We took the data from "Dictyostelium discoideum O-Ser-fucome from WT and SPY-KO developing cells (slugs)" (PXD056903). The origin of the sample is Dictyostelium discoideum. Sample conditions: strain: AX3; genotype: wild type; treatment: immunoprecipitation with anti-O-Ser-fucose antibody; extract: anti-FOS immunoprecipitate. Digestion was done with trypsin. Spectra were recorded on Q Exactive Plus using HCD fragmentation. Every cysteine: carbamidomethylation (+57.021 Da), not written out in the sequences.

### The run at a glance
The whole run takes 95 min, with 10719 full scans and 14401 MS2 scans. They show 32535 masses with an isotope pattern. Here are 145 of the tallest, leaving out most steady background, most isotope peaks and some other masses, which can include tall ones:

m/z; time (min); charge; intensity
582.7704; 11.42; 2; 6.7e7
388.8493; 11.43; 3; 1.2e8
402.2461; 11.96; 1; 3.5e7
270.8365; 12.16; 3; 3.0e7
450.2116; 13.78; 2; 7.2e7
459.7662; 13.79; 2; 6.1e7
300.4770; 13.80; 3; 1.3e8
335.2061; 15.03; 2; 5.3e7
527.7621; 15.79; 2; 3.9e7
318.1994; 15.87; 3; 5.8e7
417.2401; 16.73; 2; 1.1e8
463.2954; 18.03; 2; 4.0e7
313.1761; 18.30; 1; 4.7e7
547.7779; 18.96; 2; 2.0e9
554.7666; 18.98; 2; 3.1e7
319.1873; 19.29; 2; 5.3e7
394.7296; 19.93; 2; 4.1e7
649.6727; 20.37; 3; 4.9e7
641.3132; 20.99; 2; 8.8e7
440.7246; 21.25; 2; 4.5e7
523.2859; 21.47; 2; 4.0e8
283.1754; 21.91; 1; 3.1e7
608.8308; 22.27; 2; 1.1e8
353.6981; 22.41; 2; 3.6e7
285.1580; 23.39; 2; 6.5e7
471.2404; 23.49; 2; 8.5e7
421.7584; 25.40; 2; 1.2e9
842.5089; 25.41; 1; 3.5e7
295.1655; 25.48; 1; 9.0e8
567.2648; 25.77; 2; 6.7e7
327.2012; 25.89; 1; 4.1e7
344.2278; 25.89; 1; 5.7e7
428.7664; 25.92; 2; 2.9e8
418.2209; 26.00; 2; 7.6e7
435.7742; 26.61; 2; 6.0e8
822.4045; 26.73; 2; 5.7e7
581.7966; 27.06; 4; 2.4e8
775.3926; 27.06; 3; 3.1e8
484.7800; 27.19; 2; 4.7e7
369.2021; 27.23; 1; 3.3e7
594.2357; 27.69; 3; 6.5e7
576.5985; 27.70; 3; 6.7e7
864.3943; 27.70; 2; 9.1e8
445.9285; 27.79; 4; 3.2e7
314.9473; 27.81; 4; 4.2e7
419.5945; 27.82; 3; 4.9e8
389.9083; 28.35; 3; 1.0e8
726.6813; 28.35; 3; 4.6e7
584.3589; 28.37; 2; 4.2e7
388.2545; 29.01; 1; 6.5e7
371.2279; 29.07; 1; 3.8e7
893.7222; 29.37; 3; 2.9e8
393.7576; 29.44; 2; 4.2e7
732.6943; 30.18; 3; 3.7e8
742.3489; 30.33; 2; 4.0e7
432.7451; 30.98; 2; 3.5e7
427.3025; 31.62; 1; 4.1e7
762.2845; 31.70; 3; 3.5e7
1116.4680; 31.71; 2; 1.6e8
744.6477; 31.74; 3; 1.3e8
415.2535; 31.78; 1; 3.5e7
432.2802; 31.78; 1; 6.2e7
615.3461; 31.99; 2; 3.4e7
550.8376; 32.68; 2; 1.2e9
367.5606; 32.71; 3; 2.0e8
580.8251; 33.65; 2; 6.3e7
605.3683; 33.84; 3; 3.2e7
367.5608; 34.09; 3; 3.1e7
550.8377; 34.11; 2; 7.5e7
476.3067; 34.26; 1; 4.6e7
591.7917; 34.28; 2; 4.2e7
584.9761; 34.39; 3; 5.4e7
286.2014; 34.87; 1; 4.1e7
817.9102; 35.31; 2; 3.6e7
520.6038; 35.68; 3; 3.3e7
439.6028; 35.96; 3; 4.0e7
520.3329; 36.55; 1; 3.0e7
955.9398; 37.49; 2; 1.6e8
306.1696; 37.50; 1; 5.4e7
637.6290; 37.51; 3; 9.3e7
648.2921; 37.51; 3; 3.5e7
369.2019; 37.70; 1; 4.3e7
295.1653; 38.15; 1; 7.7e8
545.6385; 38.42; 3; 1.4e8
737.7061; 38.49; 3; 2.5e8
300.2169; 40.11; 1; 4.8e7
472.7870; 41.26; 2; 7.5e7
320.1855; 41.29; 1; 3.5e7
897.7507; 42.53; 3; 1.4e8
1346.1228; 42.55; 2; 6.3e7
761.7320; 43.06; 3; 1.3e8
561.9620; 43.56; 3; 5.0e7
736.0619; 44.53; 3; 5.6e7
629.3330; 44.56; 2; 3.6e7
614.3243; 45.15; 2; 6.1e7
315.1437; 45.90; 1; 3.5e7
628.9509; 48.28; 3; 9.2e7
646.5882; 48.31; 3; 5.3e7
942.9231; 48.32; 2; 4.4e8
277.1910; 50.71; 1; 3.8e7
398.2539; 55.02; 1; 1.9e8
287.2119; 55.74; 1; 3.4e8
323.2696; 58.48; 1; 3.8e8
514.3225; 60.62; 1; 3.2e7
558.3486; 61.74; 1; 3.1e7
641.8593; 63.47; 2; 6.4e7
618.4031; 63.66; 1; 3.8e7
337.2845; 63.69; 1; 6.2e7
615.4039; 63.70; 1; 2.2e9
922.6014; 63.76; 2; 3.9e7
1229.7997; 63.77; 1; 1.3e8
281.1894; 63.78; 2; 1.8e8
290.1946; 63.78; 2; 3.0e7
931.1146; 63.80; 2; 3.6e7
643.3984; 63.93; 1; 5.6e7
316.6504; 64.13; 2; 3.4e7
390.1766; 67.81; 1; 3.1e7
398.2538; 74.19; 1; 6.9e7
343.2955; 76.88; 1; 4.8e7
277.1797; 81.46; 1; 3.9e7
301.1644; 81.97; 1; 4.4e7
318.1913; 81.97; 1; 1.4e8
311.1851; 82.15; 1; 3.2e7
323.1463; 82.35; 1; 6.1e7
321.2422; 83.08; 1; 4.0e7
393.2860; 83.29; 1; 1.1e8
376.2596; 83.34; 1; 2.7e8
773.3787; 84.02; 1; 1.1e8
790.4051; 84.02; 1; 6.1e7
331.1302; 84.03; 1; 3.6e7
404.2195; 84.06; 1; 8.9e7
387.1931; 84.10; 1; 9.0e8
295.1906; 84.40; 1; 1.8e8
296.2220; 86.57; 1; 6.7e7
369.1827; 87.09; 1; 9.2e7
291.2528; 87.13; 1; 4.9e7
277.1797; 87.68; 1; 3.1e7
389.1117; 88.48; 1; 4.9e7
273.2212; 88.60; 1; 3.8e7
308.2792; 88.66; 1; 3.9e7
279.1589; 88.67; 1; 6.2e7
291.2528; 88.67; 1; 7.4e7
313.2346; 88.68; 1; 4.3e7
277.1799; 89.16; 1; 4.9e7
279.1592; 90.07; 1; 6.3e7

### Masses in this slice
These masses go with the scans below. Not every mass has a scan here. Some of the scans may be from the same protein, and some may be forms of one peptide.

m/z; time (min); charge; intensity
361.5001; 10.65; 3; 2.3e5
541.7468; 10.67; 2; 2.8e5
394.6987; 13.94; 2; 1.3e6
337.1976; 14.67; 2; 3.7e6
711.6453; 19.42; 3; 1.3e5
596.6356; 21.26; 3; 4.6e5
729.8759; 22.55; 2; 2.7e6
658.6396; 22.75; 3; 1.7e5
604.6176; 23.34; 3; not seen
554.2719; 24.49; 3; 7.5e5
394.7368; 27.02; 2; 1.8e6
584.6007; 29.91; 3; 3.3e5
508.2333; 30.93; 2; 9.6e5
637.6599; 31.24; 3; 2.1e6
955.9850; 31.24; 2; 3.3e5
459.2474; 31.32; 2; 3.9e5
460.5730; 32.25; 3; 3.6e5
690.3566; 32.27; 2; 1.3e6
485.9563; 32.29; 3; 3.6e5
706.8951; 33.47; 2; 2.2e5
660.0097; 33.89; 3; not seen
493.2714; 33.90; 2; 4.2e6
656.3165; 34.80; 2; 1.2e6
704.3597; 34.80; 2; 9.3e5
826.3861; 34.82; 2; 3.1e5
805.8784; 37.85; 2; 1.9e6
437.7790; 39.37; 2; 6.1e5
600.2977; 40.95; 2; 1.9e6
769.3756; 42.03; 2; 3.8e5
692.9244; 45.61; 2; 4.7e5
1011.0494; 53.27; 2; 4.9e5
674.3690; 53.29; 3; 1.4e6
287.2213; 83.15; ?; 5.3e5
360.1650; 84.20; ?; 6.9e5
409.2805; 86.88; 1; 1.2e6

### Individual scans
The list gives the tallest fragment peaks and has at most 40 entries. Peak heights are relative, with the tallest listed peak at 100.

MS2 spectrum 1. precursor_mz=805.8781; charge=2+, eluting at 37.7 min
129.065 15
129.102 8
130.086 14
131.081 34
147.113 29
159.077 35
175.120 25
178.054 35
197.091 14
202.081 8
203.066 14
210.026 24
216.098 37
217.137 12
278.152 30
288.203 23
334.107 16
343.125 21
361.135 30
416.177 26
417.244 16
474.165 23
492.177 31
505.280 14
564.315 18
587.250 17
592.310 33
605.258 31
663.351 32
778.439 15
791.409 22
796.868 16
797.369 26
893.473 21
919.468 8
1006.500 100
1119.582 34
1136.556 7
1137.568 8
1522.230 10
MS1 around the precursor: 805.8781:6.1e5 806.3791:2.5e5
Putative IDs: {"SASDMISQQASNLMK": 0.99}
Interpreted peaks: y1-H2O 129.102, y1-NH3 130.086, a2 131.081, y1 147.113, b2 159.077, SN internal 202.081, SD internal 203.066, SQ internal 216.098, y2 278.152, SDM internal 334.107, b4-H2O 343.125, b4 361.135, b5-H2O 474.165, b5 492.177, y4 505.280, b6-H2O 587.250, y5 592.310, b6 605.258, y6 663.351, y7 791.409, parent-H2O++ 796.868, parent-NH3++ 797.369, y8 919.468, y9 1006.500, y10 1119.582

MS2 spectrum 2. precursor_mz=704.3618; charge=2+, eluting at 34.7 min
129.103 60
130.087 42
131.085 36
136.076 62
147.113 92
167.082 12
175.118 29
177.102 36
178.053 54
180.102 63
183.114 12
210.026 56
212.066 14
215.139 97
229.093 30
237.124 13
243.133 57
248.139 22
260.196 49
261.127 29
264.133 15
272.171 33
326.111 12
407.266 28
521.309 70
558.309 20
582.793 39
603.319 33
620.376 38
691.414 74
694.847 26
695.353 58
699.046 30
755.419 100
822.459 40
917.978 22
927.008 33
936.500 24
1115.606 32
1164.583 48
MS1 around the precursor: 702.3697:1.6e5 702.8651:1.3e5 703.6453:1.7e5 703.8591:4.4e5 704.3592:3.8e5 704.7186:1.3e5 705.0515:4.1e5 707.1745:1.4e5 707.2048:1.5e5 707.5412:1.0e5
Putative IDs: {"IENNNMAVNFIK isolated at M+1": 0.99}
Interpreted peaks: y1-H2O 129.103, y1-NH3 130.087, y1 147.113, a2 215.139, NN internal 229.093, b2 243.133, y2 260.196, y3 407.266, y4 521.309, y10++ 582.793, y5 620.376, y6 691.414, parent-H2O++ 694.847, parent-H2O++ isotope 695.353, y7 822.459, y8 936.500, y10 1164.583

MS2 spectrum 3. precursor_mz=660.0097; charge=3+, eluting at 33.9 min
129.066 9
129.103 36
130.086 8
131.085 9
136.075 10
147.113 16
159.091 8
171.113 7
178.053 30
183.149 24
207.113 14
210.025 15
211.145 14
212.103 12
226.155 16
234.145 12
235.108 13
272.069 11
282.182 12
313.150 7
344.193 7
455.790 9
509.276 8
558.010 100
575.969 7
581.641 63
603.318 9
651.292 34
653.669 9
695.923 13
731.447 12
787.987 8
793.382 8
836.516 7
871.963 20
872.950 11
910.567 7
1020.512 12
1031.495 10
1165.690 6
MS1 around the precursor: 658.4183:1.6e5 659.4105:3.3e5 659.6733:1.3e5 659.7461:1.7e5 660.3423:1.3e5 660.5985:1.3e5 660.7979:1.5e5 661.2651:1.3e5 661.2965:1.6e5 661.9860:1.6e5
Putative IDs: {"FSPNTPTIVSGSWDNKVK isolated at M+1": 0.60}
Interpreted peaks: y1-H2O 129.103, y1-NH3 130.086, y1 147.113, W immonium 159.091, a2 207.113, b2 235.108, y16+++ 581.641, parent-H2O+++ 653.669, y16++ 871.963, y9 1020.512

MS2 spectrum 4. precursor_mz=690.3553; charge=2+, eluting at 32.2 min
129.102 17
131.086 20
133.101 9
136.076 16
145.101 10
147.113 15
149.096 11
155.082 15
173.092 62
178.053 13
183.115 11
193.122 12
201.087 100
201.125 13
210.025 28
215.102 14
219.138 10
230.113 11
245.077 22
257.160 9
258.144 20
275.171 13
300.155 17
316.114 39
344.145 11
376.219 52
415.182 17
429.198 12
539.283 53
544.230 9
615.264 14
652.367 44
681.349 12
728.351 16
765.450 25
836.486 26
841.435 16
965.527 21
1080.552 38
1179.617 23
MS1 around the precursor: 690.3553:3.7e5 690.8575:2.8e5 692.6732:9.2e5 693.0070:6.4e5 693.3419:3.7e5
Putative IDs: {"AEVDEAILYTQK": 0.99}
Interpreted peaks: y1-H2O 129.102, Y immonium 136.076, y1 147.113, a2 173.092, b2 201.087, VD internal 215.102, TQ internal 230.113, DE internal 245.077, y2-H2O 257.160, y2-NH3 258.144, y2 275.171, b3 300.155, DEA internal 316.114, EVD internal 344.145, y3 376.219, b4 415.182, DEAI internal 429.198, y4 539.283, b5 544.230, b6 615.264, y5 652.367, parent-H2O++ 681.349, b7 728.351, y6 765.450, y7 836.486, b8 841.435, y8 965.527, y9 1080.552, y10 1179.617

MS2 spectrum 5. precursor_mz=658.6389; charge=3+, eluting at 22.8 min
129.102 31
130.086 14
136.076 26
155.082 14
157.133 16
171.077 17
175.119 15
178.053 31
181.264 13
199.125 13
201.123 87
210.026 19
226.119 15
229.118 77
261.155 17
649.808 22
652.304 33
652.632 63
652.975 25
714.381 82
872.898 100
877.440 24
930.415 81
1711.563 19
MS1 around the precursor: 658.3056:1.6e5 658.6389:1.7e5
Putative IDs: {"IDGSDAQHSNAYGPGLEGGK isolated at M+1": 0.90}
Interpreted peaks: y1-H2O 129.102, y1-NH3 130.086, Y immonium 136.076, GP internal 155.082, a2 201.123, b2 229.118, y3 261.155, parent-H2O+++ 652.304, parent-NH3+++ 652.632, y8 714.381, y18++ 872.898, y9 877.440, y19++ 930.415

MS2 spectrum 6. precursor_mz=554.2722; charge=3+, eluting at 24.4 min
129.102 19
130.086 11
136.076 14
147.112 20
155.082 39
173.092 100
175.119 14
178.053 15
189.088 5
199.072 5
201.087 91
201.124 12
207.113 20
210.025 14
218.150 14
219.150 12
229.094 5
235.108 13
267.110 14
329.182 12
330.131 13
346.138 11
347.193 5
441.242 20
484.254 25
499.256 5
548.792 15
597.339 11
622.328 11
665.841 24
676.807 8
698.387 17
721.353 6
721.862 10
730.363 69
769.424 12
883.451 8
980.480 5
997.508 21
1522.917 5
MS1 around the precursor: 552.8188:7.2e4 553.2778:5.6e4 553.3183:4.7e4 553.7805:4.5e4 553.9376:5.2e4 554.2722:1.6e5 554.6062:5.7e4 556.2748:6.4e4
Putative IDs: {"AEESFVNNATIHEAK isolated at M+1": 0.99}
Interpreted peaks: y1-H2O 129.102, y1-NH3 130.086, y1 147.112, a2 173.092, b2 201.087, y2-NH3 201.124, SF-CO internal 207.113, y2 218.150, NN internal 229.094, SF internal 235.108, HE internal 267.110, y3-H2O 329.182, b3 330.131, y3 347.193, y4 484.254, y9++ 499.256, y10++ 548.792, y5 597.339, y11++ 622.328, y12++ 665.841, y6 698.387, y13-H2O++ 721.353, y13-NH3++ 721.862, y13++ 730.363, y7 769.424, y8 883.451, y9-NH3 980.480, y9 997.508

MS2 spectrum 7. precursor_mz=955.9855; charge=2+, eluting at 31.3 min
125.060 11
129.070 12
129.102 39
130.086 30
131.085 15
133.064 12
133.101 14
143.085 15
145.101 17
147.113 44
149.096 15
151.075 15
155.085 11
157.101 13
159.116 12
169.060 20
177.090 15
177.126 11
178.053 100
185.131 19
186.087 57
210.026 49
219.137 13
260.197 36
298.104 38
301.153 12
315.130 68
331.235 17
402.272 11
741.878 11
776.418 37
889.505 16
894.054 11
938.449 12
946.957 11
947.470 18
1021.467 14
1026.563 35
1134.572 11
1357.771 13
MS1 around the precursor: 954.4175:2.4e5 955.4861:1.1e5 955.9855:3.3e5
Putative IDs: {"ANEIDNNLHISESAAAIK isolated at M+1": 0.99}
Interpreted peaks: y1-H2O 129.102, y1-NH3 130.086, y1 147.113, b2-NH3 169.060, b2 186.087, y2 260.197, b3-NH3 298.104, SAAA internal 301.153, b3 315.130, y3 331.235, y4 402.272, y14++ 741.878, y8 776.418, y9 889.505, b9 1021.467, y10 1026.563, b10 1134.572

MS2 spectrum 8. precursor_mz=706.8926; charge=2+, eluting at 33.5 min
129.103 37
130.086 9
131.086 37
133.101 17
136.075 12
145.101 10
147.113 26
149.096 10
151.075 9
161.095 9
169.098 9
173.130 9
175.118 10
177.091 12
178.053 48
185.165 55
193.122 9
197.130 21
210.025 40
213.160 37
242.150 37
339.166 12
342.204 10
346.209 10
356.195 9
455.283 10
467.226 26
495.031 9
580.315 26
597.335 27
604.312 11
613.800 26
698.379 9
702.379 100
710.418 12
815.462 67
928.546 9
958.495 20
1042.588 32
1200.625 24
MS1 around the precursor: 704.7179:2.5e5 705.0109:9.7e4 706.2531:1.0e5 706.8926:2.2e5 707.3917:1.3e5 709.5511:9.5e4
Putative IDs: {"IVEINNNLENLK": 0.60}
Interpreted peaks: y1-H2O 129.103, y1-NH3 130.086, y1 147.113, a2 185.165, b2 213.160, b3 342.204, b4 455.283, parent-NH3++ 698.379, y8 958.495, y10 1200.625

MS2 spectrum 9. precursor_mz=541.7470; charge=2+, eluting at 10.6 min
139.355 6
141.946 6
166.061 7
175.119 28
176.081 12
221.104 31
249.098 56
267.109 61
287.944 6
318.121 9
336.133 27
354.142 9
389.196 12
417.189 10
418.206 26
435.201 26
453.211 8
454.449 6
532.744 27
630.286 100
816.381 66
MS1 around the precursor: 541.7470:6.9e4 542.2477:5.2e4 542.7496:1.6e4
Putative IDs: {"EHSVPDNER": 0.99}
Interpreted peaks: y1 175.119, b2-H2O 249.098, b2 267.109, b3-H2O 336.133, b3 354.142, y3 418.206, b4-H2O 435.201, b4 453.211, parent-H2O++ 532.744, y5 630.286, y7 816.381

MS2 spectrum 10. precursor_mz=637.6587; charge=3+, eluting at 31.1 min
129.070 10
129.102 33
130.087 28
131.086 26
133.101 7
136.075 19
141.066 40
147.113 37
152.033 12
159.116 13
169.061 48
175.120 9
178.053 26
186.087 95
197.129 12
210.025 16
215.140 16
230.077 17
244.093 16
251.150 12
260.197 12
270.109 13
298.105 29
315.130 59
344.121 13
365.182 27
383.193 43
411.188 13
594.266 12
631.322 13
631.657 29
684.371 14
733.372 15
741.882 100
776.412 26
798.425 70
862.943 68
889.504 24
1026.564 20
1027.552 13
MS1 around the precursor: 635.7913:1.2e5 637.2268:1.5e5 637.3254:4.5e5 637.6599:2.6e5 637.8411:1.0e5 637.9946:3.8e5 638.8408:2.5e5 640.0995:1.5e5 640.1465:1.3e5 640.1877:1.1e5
Putative IDs: {"ANEIDNNLHISESAAAIK isolated at M+1": 0.99}
Interpreted peaks: y1-H2O 129.102, y1-NH3 130.087, y1 147.113, b2-NH3 169.061, b2 186.087, DN internal 230.077, NE internal 244.093, LH internal 251.150, y2 260.197, b3-NH3 298.105, b3 315.130, DNN internal 344.121, b4-NH3 411.188, parent-H2O+++ 631.322, parent-NH3+++ 631.657, y13++ 684.371, y14-NH3++ 733.372, y14++ 741.882, y8 776.412, y15++ 798.425, y16++ 862.943, y9 889.504, y10 1026.564

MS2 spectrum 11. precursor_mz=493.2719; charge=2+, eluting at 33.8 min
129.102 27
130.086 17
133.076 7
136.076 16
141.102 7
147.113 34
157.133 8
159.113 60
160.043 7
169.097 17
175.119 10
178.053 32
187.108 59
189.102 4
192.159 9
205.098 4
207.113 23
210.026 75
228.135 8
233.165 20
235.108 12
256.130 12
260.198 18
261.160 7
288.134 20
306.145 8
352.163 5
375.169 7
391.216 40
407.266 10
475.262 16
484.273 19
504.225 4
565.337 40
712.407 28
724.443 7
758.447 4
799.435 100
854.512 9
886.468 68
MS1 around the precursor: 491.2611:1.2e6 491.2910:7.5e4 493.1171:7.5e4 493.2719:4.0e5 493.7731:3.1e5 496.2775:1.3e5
Putative IDs: {"VSSFGTFIK": 0.99}
Interpreted peaks: y1-H2O 129.102, y1-NH3 130.086, y1 147.113, a2 159.113, b2-H2O 169.097, b2 187.108, FG internal 205.098, SF-CO internal 207.113, FI-CO internal 233.165, SF internal 235.108, b3-H2O 256.130, y2 260.198, FI internal 261.160, FGT-H2O internal 288.134, FGT internal 306.145, y7-H2O++ 391.216, y3 407.266, y5 565.337, y6 712.407, y7 799.435, y8 886.468

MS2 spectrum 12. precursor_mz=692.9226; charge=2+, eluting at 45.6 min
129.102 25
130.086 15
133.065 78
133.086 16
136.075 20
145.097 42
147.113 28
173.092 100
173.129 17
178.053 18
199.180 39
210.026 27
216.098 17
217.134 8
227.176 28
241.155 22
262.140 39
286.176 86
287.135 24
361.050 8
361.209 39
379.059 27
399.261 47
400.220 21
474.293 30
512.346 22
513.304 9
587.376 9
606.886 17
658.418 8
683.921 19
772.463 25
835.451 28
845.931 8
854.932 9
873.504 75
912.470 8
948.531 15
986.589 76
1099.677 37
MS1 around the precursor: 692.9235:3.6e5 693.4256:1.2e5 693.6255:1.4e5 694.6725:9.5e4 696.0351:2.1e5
Putative IDs: {"TALLLTNALIVDK": 0.99}
Interpreted peaks: y1-H2O 129.102, y1-NH3 130.086, a2 145.097, y1 147.113, b2 173.092, LL-CO internal 199.180, TN internal 216.098, LL internal 227.176, y2 262.140, b3 286.176, TNA internal 287.135, y3 361.209, b4 399.261, LTNA internal 400.220, y4 474.293, b5 512.346, y5 587.376, y11++ 606.886, y6 658.418, parent-H2O++ 683.921, y7 772.463, y8 873.504, y9 986.589, y10 1099.677

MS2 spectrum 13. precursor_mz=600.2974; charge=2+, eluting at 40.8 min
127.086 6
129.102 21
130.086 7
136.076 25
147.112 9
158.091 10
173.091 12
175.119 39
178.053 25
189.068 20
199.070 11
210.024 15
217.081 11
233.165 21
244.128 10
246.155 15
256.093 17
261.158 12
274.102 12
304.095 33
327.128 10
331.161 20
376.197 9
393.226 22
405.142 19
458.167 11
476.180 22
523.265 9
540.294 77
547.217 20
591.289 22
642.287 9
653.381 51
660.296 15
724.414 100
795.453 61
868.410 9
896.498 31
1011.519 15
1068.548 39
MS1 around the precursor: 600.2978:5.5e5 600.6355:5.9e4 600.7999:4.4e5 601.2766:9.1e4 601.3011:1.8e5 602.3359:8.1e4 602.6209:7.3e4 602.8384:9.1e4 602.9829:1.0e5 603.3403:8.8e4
Putative IDs: {"MGDTAAIFFAR": 0.99}
Interpreted peaks: y1-NH3 158.091, TA internal 173.091, y1 175.119, b2 189.068, DT-H2O internal 199.070, DT internal 217.081, IF-CO internal 233.165, TAA internal 244.128, y2 246.155, GDT-H2O internal 256.093, IF internal 261.158, GDT internal 274.102, b3 304.095, y3-NH3 376.197, y3 393.226, b4 405.142, b5-H2O 458.167, b5 476.180, y4-NH3 523.265, y4 540.294, b6 547.217, parent-H2O++ 591.289, b7-H2O 642.287, y5 653.381, b7 660.296, y6 724.414, y7 795.453, y8 896.498, y9 1011.519, y10 1068.548

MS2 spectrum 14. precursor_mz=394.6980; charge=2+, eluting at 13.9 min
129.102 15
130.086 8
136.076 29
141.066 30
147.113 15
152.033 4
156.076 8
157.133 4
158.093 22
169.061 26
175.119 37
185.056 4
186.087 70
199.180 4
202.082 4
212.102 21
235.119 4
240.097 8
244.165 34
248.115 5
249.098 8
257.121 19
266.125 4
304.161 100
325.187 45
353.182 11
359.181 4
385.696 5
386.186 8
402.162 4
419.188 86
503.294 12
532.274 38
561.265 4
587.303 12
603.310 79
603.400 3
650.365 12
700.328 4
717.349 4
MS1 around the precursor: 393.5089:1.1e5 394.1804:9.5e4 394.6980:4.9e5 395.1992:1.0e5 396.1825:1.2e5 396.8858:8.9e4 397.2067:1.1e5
Putative IDs: {"ANALDER": 0.99}
Interpreted peaks: a2 158.093, b2-NH3 169.061, y1 175.119, b2 186.087, b3-NH3 240.097, b3 257.121, y2 304.161, b4-NH3 353.182, y6++ 359.181, parent-H2O++ 385.696, parent-NH3++ 386.186, y3-NH3 402.162, y3 419.188, y4 532.274, y5 603.310, y6-NH3 700.328, y6 717.349

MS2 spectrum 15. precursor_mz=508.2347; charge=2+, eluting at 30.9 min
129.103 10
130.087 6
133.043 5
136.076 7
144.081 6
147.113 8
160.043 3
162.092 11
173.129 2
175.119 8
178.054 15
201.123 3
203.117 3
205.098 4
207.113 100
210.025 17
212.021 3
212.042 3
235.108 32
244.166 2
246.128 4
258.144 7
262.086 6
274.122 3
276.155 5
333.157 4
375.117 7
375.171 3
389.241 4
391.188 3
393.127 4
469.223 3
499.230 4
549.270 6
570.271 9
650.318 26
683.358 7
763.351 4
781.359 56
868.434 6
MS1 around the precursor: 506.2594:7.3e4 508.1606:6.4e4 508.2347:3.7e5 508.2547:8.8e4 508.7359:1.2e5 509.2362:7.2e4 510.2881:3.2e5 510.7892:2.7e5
Putative IDs: {"SFMTCLEK": 0.99}
Interpreted peaks: y1-H2O 129.103, y1-NH3 130.087, C(cam) immonium 133.043, y1 147.113, a2 207.113, b2 235.108, CL-CO internal 246.128, y2-H2O 258.144, TC internal 262.086, CL internal 274.122, y2 276.155, MTC-H2O internal 375.117, TCL internal 375.171, y3 389.241, y6++ 391.188, MTC internal 393.127, parent-H2O++ 499.230, y4 549.270, y5 650.318, y6-H2O 763.351, y6 781.359

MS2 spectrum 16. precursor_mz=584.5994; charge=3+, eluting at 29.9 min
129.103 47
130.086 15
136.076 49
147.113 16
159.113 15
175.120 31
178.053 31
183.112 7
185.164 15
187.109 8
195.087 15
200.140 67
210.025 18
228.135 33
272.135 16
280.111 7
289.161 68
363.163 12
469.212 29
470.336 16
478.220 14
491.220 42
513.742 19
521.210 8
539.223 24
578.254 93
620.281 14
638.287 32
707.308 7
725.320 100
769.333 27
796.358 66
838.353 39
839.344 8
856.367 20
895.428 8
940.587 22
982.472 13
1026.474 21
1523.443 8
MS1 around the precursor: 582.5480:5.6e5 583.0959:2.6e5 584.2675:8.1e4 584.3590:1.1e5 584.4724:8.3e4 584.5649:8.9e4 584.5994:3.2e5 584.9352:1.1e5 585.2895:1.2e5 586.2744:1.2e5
Putative IDs: {"GHTQDVMSVAFSSDNR isolated at M+1": 0.99}
Interpreted peaks: SV-CO internal 159.113, y1 175.120, SV internal 187.109, b2 195.087, y2-NH3 272.135, y2 289.161, y6++ 363.163, b9-H2O++ 469.212, b9++ 478.220, y4 491.220, b10++ 513.742, b5-H2O 521.210, b5 539.223, y5 578.254, b6-H2O 620.281, b6 638.287, y6-H2O 707.308, y6 725.320, b7 769.333, y7 796.358, b8-H2O 838.353, b8-NH3 839.344, b8 856.367, y8 895.428, y9 982.472, b10 1026.474

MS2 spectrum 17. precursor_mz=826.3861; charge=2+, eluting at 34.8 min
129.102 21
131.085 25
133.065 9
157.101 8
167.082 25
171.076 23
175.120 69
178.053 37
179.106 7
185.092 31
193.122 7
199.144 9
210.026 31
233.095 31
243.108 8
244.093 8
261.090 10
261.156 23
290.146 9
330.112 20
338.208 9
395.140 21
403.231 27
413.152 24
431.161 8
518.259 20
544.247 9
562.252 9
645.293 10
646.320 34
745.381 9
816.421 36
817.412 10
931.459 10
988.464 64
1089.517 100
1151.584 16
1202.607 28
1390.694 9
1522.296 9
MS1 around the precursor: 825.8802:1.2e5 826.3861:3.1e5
Putative IDs: {"EMSTLTGDAVQDIDR isolated at M+1": 0.99}
Interpreted peaks: y1 175.120, a2 233.095, QD internal 244.093, b2 261.090, y2 290.146, b3-H2O 330.112, y3 403.231, b4-H2O 431.161, y4 518.259, b5-H2O 544.247, b5 562.252, b6-H2O 645.293, y5 646.320, y6 745.381, y7 816.421, y8 931.459, y9 988.464, y10 1089.517, y11 1202.607, y13 1390.694

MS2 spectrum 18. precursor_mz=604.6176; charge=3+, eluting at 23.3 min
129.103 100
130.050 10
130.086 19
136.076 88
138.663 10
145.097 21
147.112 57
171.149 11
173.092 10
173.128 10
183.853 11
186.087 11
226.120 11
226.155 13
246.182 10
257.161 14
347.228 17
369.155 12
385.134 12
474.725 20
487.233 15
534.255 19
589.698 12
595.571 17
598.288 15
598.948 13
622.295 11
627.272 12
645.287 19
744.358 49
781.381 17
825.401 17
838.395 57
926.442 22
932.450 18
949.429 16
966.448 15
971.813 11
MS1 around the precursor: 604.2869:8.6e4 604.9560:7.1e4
Putative IDs: {"NKDGETVTQGGDDFTVK isolated at M+1": 0.90}
Interpreted peaks: y1-H2O 129.103, y1-NH3 130.086, y1 147.112, QG internal 186.087, b2-NH3 226.120, y2 246.182, y3 347.228, y9-H2O++ 474.725, b9++ 487.233, y10++ 534.255, parent-H2O+++ 598.288, b6-H2O 627.272, b6 645.287, b7 744.358, y7 781.381, y8 838.395, y9-NH3 949.429, y9 966.448

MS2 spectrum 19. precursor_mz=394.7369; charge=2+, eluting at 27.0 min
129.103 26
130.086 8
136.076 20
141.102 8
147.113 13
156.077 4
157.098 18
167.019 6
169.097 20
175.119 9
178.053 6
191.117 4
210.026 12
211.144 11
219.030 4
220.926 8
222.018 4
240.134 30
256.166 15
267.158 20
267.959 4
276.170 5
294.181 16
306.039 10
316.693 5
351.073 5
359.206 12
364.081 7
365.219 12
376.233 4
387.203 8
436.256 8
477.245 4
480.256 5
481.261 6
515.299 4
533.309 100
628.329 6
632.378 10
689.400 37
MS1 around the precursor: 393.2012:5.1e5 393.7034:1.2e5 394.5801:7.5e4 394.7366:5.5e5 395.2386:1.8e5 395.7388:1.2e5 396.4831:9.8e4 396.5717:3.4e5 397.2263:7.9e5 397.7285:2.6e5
Putative IDs: {"VGVPAAFK": 0.99}
Interpreted peaks: a2 129.103, y1-NH3 130.086, PA-CO internal 141.102, y1 147.113, b2 157.098, PA internal 169.097, PAA internal 240.134, b3 256.166, y5++ 267.158, y2-H2O 276.170, y2 294.181, y6++ 316.693, y3 365.219, PAAF internal 387.203, y4 436.256, y5 533.309, y6 632.378, y7 689.400

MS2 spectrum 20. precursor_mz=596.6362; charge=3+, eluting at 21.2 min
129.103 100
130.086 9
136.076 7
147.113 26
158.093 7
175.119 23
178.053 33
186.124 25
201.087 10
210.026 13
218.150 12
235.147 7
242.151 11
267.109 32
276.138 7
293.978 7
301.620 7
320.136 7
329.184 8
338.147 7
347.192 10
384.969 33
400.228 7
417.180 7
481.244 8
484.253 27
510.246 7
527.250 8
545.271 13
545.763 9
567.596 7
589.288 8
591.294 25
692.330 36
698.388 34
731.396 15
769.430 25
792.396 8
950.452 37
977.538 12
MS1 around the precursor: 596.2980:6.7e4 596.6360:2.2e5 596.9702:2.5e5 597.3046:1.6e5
Putative IDs: {"KAEESFVNNATIHEAK": 0.99}
Interpreted peaks: y1-H2O 129.103, y1-NH3 130.086, y1 147.113, y2 218.150, HEA-H2O internal 320.136, b3 329.184, HEA internal 338.147, y3 347.192, TIHE internal 481.244, y4 484.253, b9++ 510.246, b5-H2O 527.250, b10++ 545.763, b6 692.330, y6 698.388, y7 769.430

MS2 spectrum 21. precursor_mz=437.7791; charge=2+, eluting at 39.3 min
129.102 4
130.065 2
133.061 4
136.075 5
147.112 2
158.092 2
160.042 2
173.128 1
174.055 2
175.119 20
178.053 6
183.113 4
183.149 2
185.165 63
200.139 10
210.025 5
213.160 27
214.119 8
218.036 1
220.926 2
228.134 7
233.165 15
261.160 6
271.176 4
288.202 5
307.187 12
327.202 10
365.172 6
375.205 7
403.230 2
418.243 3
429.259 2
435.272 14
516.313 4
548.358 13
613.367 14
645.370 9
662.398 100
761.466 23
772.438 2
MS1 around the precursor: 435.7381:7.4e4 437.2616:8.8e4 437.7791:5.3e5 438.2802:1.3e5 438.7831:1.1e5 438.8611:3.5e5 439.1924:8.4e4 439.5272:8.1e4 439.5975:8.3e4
Putative IDs: {"IVNLFLR": 0.99}
Interpreted peaks: y1-NH3 158.092, y1 175.119, a2 185.165, NL-CO internal 200.139, b2 213.160, VN internal 214.119, NL internal 228.134, LF-CO internal 233.165, LF internal 261.160, y2-NH3 271.176, y2 288.202, b3 327.202, NLF internal 375.205, y3-NH3 418.243, y3 435.272, y4 548.358, y5-NH3 645.370, y5 662.398, y6 761.466

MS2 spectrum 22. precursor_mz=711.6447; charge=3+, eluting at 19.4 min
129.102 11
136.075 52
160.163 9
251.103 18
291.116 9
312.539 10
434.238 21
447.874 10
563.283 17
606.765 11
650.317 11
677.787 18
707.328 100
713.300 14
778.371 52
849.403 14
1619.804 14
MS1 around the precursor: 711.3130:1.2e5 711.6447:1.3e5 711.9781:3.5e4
Putative IDs: {"YSGEMDKASEGGAAAGSETSAR isolated at M+1": 0.90}
Interpreted peaks: Y immonium 136.075, b2 251.103, y4 434.238, y5 563.283, y6 650.317, b14++ 677.787, y7 707.328, b15++ 713.300, y8 778.371, y9 849.403

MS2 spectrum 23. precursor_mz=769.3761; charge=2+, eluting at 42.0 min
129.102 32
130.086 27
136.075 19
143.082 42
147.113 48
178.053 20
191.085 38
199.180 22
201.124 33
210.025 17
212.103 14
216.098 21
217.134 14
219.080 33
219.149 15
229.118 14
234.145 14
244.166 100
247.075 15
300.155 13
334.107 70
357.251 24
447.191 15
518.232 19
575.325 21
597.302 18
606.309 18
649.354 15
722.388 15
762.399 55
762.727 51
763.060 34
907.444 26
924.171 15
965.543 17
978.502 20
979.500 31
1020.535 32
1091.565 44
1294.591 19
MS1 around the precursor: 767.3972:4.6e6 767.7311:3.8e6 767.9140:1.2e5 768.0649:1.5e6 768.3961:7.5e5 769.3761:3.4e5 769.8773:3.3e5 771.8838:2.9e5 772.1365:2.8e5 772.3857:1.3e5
Putative IDs: {"SMDIALEEYEIPK": 0.99}
Interpreted peaks: y1-H2O 129.102, y1-NH3 130.086, Y immonium 136.075, y1 147.113, a2 191.085, DI-CO internal 201.124, b2 219.080, DI internal 229.118, y2 244.166, MD internal 247.075, DIA internal 300.155, b3 334.107, y3 357.251, b4 447.191, b5 518.232, y5 649.354, y7 907.444, y8 1020.535, y9 1091.565, b11 1294.591

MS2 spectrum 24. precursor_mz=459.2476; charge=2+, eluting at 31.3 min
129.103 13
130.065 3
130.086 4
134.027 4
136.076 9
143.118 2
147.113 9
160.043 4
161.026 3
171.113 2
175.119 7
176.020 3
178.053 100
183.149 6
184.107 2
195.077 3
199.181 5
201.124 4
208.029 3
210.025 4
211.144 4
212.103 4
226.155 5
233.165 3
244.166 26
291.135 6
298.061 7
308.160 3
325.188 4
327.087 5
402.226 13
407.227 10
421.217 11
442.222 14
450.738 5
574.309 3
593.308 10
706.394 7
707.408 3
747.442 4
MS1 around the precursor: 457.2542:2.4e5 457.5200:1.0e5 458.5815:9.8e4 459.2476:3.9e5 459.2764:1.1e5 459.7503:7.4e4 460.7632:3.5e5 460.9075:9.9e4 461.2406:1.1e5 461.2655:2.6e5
Putative IDs: {"NPIWYPK": 0.99}
Interpreted peaks: y1-H2O 129.103, y1-NH3 130.086, Y immonium 136.076, y1 147.113, a2 184.107, b2-NH3 195.077, b2 212.103, y2-H2O 226.155, y2 244.166, b3-NH3 308.160, b3 325.188, y6++ 402.226, y3 407.227, parent-NH3++ 450.738, y4 593.308, y5 706.394

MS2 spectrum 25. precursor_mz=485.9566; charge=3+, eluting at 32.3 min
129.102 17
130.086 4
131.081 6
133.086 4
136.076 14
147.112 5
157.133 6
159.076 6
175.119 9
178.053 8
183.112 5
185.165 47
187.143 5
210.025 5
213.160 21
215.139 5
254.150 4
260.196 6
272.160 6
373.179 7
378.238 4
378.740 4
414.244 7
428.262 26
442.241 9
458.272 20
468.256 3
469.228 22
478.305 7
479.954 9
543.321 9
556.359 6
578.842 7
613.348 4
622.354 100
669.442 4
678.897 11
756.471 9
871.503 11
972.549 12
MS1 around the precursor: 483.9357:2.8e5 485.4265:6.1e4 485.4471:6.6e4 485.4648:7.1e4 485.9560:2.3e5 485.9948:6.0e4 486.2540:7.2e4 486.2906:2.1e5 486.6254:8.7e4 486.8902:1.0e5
Putative IDs: {"VLSALTDSLKPGVR": 0.99}
Interpreted peaks: SA-CO internal 131.081, SA internal 159.076, y1 175.119, a2 185.165, LT-CO internal 187.143, b2 213.160, LT internal 215.139, PGV internal 254.150, LSA internal 272.160, y7++ 378.740, y4 428.262, parent-H2O+++ 479.954, y10++ 543.321, y5 556.359, y11++ 578.842, y12-H2O++ 613.348, y12++ 622.354, y6 669.442, y13++ 678.897, y7 756.471, y8 871.503, y9 972.549

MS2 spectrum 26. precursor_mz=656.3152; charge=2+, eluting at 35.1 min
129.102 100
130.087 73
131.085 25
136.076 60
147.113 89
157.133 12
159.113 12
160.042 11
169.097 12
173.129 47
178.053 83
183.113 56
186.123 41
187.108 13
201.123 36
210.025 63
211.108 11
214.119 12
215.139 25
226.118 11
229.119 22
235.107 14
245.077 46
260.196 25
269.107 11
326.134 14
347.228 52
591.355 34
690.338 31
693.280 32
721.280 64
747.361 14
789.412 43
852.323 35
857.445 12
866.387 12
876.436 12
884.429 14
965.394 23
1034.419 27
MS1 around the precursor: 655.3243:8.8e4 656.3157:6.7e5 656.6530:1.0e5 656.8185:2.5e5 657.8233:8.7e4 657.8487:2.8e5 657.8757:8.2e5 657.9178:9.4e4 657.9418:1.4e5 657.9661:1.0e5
Putative IDs: {"[-17.0265]-QVDEEHMISLK": 0.99}
Interpreted peaks: y1-H2O 129.102, y1-NH3 130.087, y1 147.113, a2 183.113, b2 211.108, y2 260.196, b3 326.134, y3 347.228, y5 591.355, a6 693.280, b6 721.280, b7 852.323, y7 857.445, b8 965.394, b9-H2O 1034.419

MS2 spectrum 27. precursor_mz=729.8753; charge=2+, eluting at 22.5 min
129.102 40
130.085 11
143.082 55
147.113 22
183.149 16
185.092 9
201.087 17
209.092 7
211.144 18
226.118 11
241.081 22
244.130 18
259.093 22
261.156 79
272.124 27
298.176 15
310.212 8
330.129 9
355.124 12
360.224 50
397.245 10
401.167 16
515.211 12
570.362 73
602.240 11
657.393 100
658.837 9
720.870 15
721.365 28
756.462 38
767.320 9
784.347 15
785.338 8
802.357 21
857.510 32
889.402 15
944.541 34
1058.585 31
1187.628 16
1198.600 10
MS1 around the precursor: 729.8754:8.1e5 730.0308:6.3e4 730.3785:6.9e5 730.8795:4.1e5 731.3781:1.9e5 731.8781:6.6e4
Putative IDs: {"AAEENSTVSPIVNK": 0.99}
Interpreted peaks: y1-H2O 129.102, y1-NH3 130.085, b2 143.082, y1 147.113, PI-CO internal 183.149, SP internal 185.092, AE internal 201.087, PI internal 211.144, EE-H2O internal 241.081, a3 244.130, EE internal 259.093, y2 261.156, b3 272.124, SPI internal 298.176, PIV internal 310.212, AEE internal 330.129, y3 360.224, VSPI internal 397.245, b4 401.167, b5 515.211, y5 570.362, b6 602.240, y6 657.393, y12++ 658.837, parent-H2O++ 720.870, parent-NH3++ 721.365, y7 756.462, b8-H2O 784.347, b8-NH3 785.338, b8 802.357, y8 857.510, y9 944.541, y10 1058.585, y11 1187.628, b12 1198.600

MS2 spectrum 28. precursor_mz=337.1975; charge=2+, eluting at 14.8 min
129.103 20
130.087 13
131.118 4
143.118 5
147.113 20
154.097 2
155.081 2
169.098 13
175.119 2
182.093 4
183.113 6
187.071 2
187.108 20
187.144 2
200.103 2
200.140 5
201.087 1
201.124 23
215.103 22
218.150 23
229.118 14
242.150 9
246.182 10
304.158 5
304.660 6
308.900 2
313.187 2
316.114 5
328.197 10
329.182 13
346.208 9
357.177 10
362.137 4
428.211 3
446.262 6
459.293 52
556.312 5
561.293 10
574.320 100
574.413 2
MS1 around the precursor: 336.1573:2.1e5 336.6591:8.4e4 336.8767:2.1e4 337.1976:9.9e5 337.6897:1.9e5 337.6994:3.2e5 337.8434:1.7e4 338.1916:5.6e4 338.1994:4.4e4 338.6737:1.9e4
Putative IDs: {"VGAEAVK": 0.80}
Interpreted peaks: a2 129.103, y1-NH3 130.087, y1 147.113, a3 200.140, AE internal 201.087, y2 246.182, parent-H2O++ 328.197, a4 329.182, b4 357.177, b5 428.211, y4 446.262, y6-H2O 556.312, y6 574.320

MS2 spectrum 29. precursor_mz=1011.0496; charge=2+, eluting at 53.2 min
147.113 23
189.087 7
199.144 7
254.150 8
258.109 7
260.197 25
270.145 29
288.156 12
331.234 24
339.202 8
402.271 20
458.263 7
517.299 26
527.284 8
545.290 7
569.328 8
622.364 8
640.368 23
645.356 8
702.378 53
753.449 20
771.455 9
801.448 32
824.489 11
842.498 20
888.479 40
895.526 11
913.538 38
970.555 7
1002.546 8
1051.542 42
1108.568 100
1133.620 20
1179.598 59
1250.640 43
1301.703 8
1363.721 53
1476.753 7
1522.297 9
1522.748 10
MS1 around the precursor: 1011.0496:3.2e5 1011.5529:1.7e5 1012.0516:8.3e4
Putative IDs: {"TSVVASIIAAGYSVGQDAAIK": 0.99}
Interpreted peaks: y1 147.113, b2 189.087, VV internal 199.144, DAA internal 258.109, y2 260.197, b3-H2O 270.145, b3 288.156, y3 331.234, y4 402.271, b5 458.263, y5 517.299, b6-H2O 527.284, b6 545.290, b7-H2O 640.368, y6 645.356, y7 702.378, b8-H2O 753.449, b8 771.455, y8 801.448, b9-H2O 824.489, b9 842.498, y9 888.479, b10-H2O 895.526, b10 913.538, b11 970.555, y10 1051.542, y11 1108.568, b12 1133.620, y12 1179.598, y13 1250.640, b14-H2O 1301.703, y14 1363.721

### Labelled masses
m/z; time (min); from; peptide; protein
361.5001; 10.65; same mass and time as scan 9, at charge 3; EHSVPDNER; RNA-binding region RNP-1 domain-containing protein (Q54F26)
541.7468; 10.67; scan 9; EHSVPDNER; RNA-binding region RNP-1 domain-containing protein (Q54F26)
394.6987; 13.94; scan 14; ANALDER; RNA-binding region RNP-1 domain-containing protein (Q54F26)
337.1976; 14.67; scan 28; VGAEAVK (uncertain); RNA-binding region RNP-1 domain-containing protein (Q54F26), if the peptide is right
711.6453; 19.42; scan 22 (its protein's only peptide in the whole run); YSGEMDKASEGGAAAGSETSAR isolated at M+1; arcA (rests on one peptide)
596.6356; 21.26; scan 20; KAEESFVNNATIHEAK; SnoaL-like domain-containing protein (Q54PD4)
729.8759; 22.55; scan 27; AAEENSTVSPIVNK; RNA-binding region RNP-1 domain-containing protein (Q54F26)
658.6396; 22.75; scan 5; IDGSDAQHSNAYGPGLEGGK isolated at M+1; abpC
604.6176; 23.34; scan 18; NKDGETVTQGGDDFTVK isolated at M+1; abpC
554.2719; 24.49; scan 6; AEESFVNNATIHEAK isolated at M+1; SnoaL-like domain-containing protein (Q54PD4)
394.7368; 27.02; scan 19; VGVPAAFK; abpC
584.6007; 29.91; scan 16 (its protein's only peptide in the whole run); GHTQDVMSVAFSSDNR isolated at M+1; gpbB (rests on one peptide)
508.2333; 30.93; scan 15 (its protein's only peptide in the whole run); SFMTCLEK; CHCH domain-containing protein (Q54BV1) (rests on one peptide)
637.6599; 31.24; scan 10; ANEIDNNLHISESAAAIK isolated at M+1; RNA-binding region RNP-1 domain-containing protein (Q54F26)
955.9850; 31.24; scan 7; ANEIDNNLHISESAAAIK isolated at M+1; RNA-binding region RNP-1 domain-containing protein (Q54F26)
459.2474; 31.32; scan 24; NPIWYPK; lmcB
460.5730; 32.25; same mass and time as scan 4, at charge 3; AEVDEAILYTQK; lmcB
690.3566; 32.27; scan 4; AEVDEAILYTQK; lmcB
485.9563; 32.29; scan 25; VLSALTDSLKPGVR; abpC
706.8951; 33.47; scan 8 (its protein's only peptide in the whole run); IVEINNNLENLK (uncertain); Uncharacterized protein (Q55F70), if the peptide is right (rests on one peptide)
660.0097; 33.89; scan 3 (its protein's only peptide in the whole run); FSPNTPTIVSGSWDNKVK isolated at M+1 (uncertain); gpbB, if the peptide is right (rests on one peptide)
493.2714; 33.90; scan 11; VSSFGTFIK; RNA-binding region RNP-1 domain-containing protein (Q54F26)
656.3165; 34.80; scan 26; [-17.0265]-QVDEEHMISLK; RNA-binding region RNP-1 domain-containing protein (Q54F26)
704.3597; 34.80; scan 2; IENNNMAVNFIK isolated at M+1; abpC
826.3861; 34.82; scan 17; EMSTLTGDAVQDIDR isolated at M+1; abpC
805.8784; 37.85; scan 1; SASDMISQQASNLMK; RNA-binding region RNP-1 domain-containing protein (Q54F26)
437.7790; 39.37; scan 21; IVNLFLR; RNA-binding region RNP-1 domain-containing protein (Q54F26)
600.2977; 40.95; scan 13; MGDTAAIFFAR; lmcB
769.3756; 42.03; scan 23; SMDIALEEYEIPK; abpC
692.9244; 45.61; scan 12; TALLLTNALIVDK; RNA-binding region RNP-1 domain-containing protein (Q54F26)
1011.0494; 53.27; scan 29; TSVVASIIAAGYSVGQDAAIK; RNA-binding region RNP-1 domain-containing protein (Q54F26)
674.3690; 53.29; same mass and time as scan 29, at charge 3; TSVVASIIAAGYSVGQDAAIK; RNA-binding region RNP-1 domain-containing protein (Q54F26)
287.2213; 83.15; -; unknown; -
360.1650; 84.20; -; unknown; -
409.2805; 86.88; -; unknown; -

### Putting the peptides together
- Scans 1, 7, 9, 10, 11, 12, 14, 21, 26, 27 and 29: 10 peptides of RNA-binding region RNP-1 domain-containing protein (DDB_G0291155, Q54F26). These scans cover residues 31-37, 59-71, 122-130, 133-153, 156-166, 178-195, 202-208 and 217-254 of its 311 residues. Scan 28 may belong here too.
- Scans 2, 5, 17, 18, 19, 23 and 25: 7 peptides of Gelation factor (abpC, P13466). These scans cover residues 72-83, 158-199, 346-373 and 378-394 of its 857 residues.
- Scans 4, 13 and 24: 3 peptides of Vegetative-specific protein V4 (lmcB, P14330). These scans cover residues 71-88 and 98-109 of its 160 residues.
- Scans 6 and 20: 2 peptides of SnoaL-like domain-containing protein (DDB_G0284629, Q54PD4). These scans cover residues 50-65 of its 112 residues.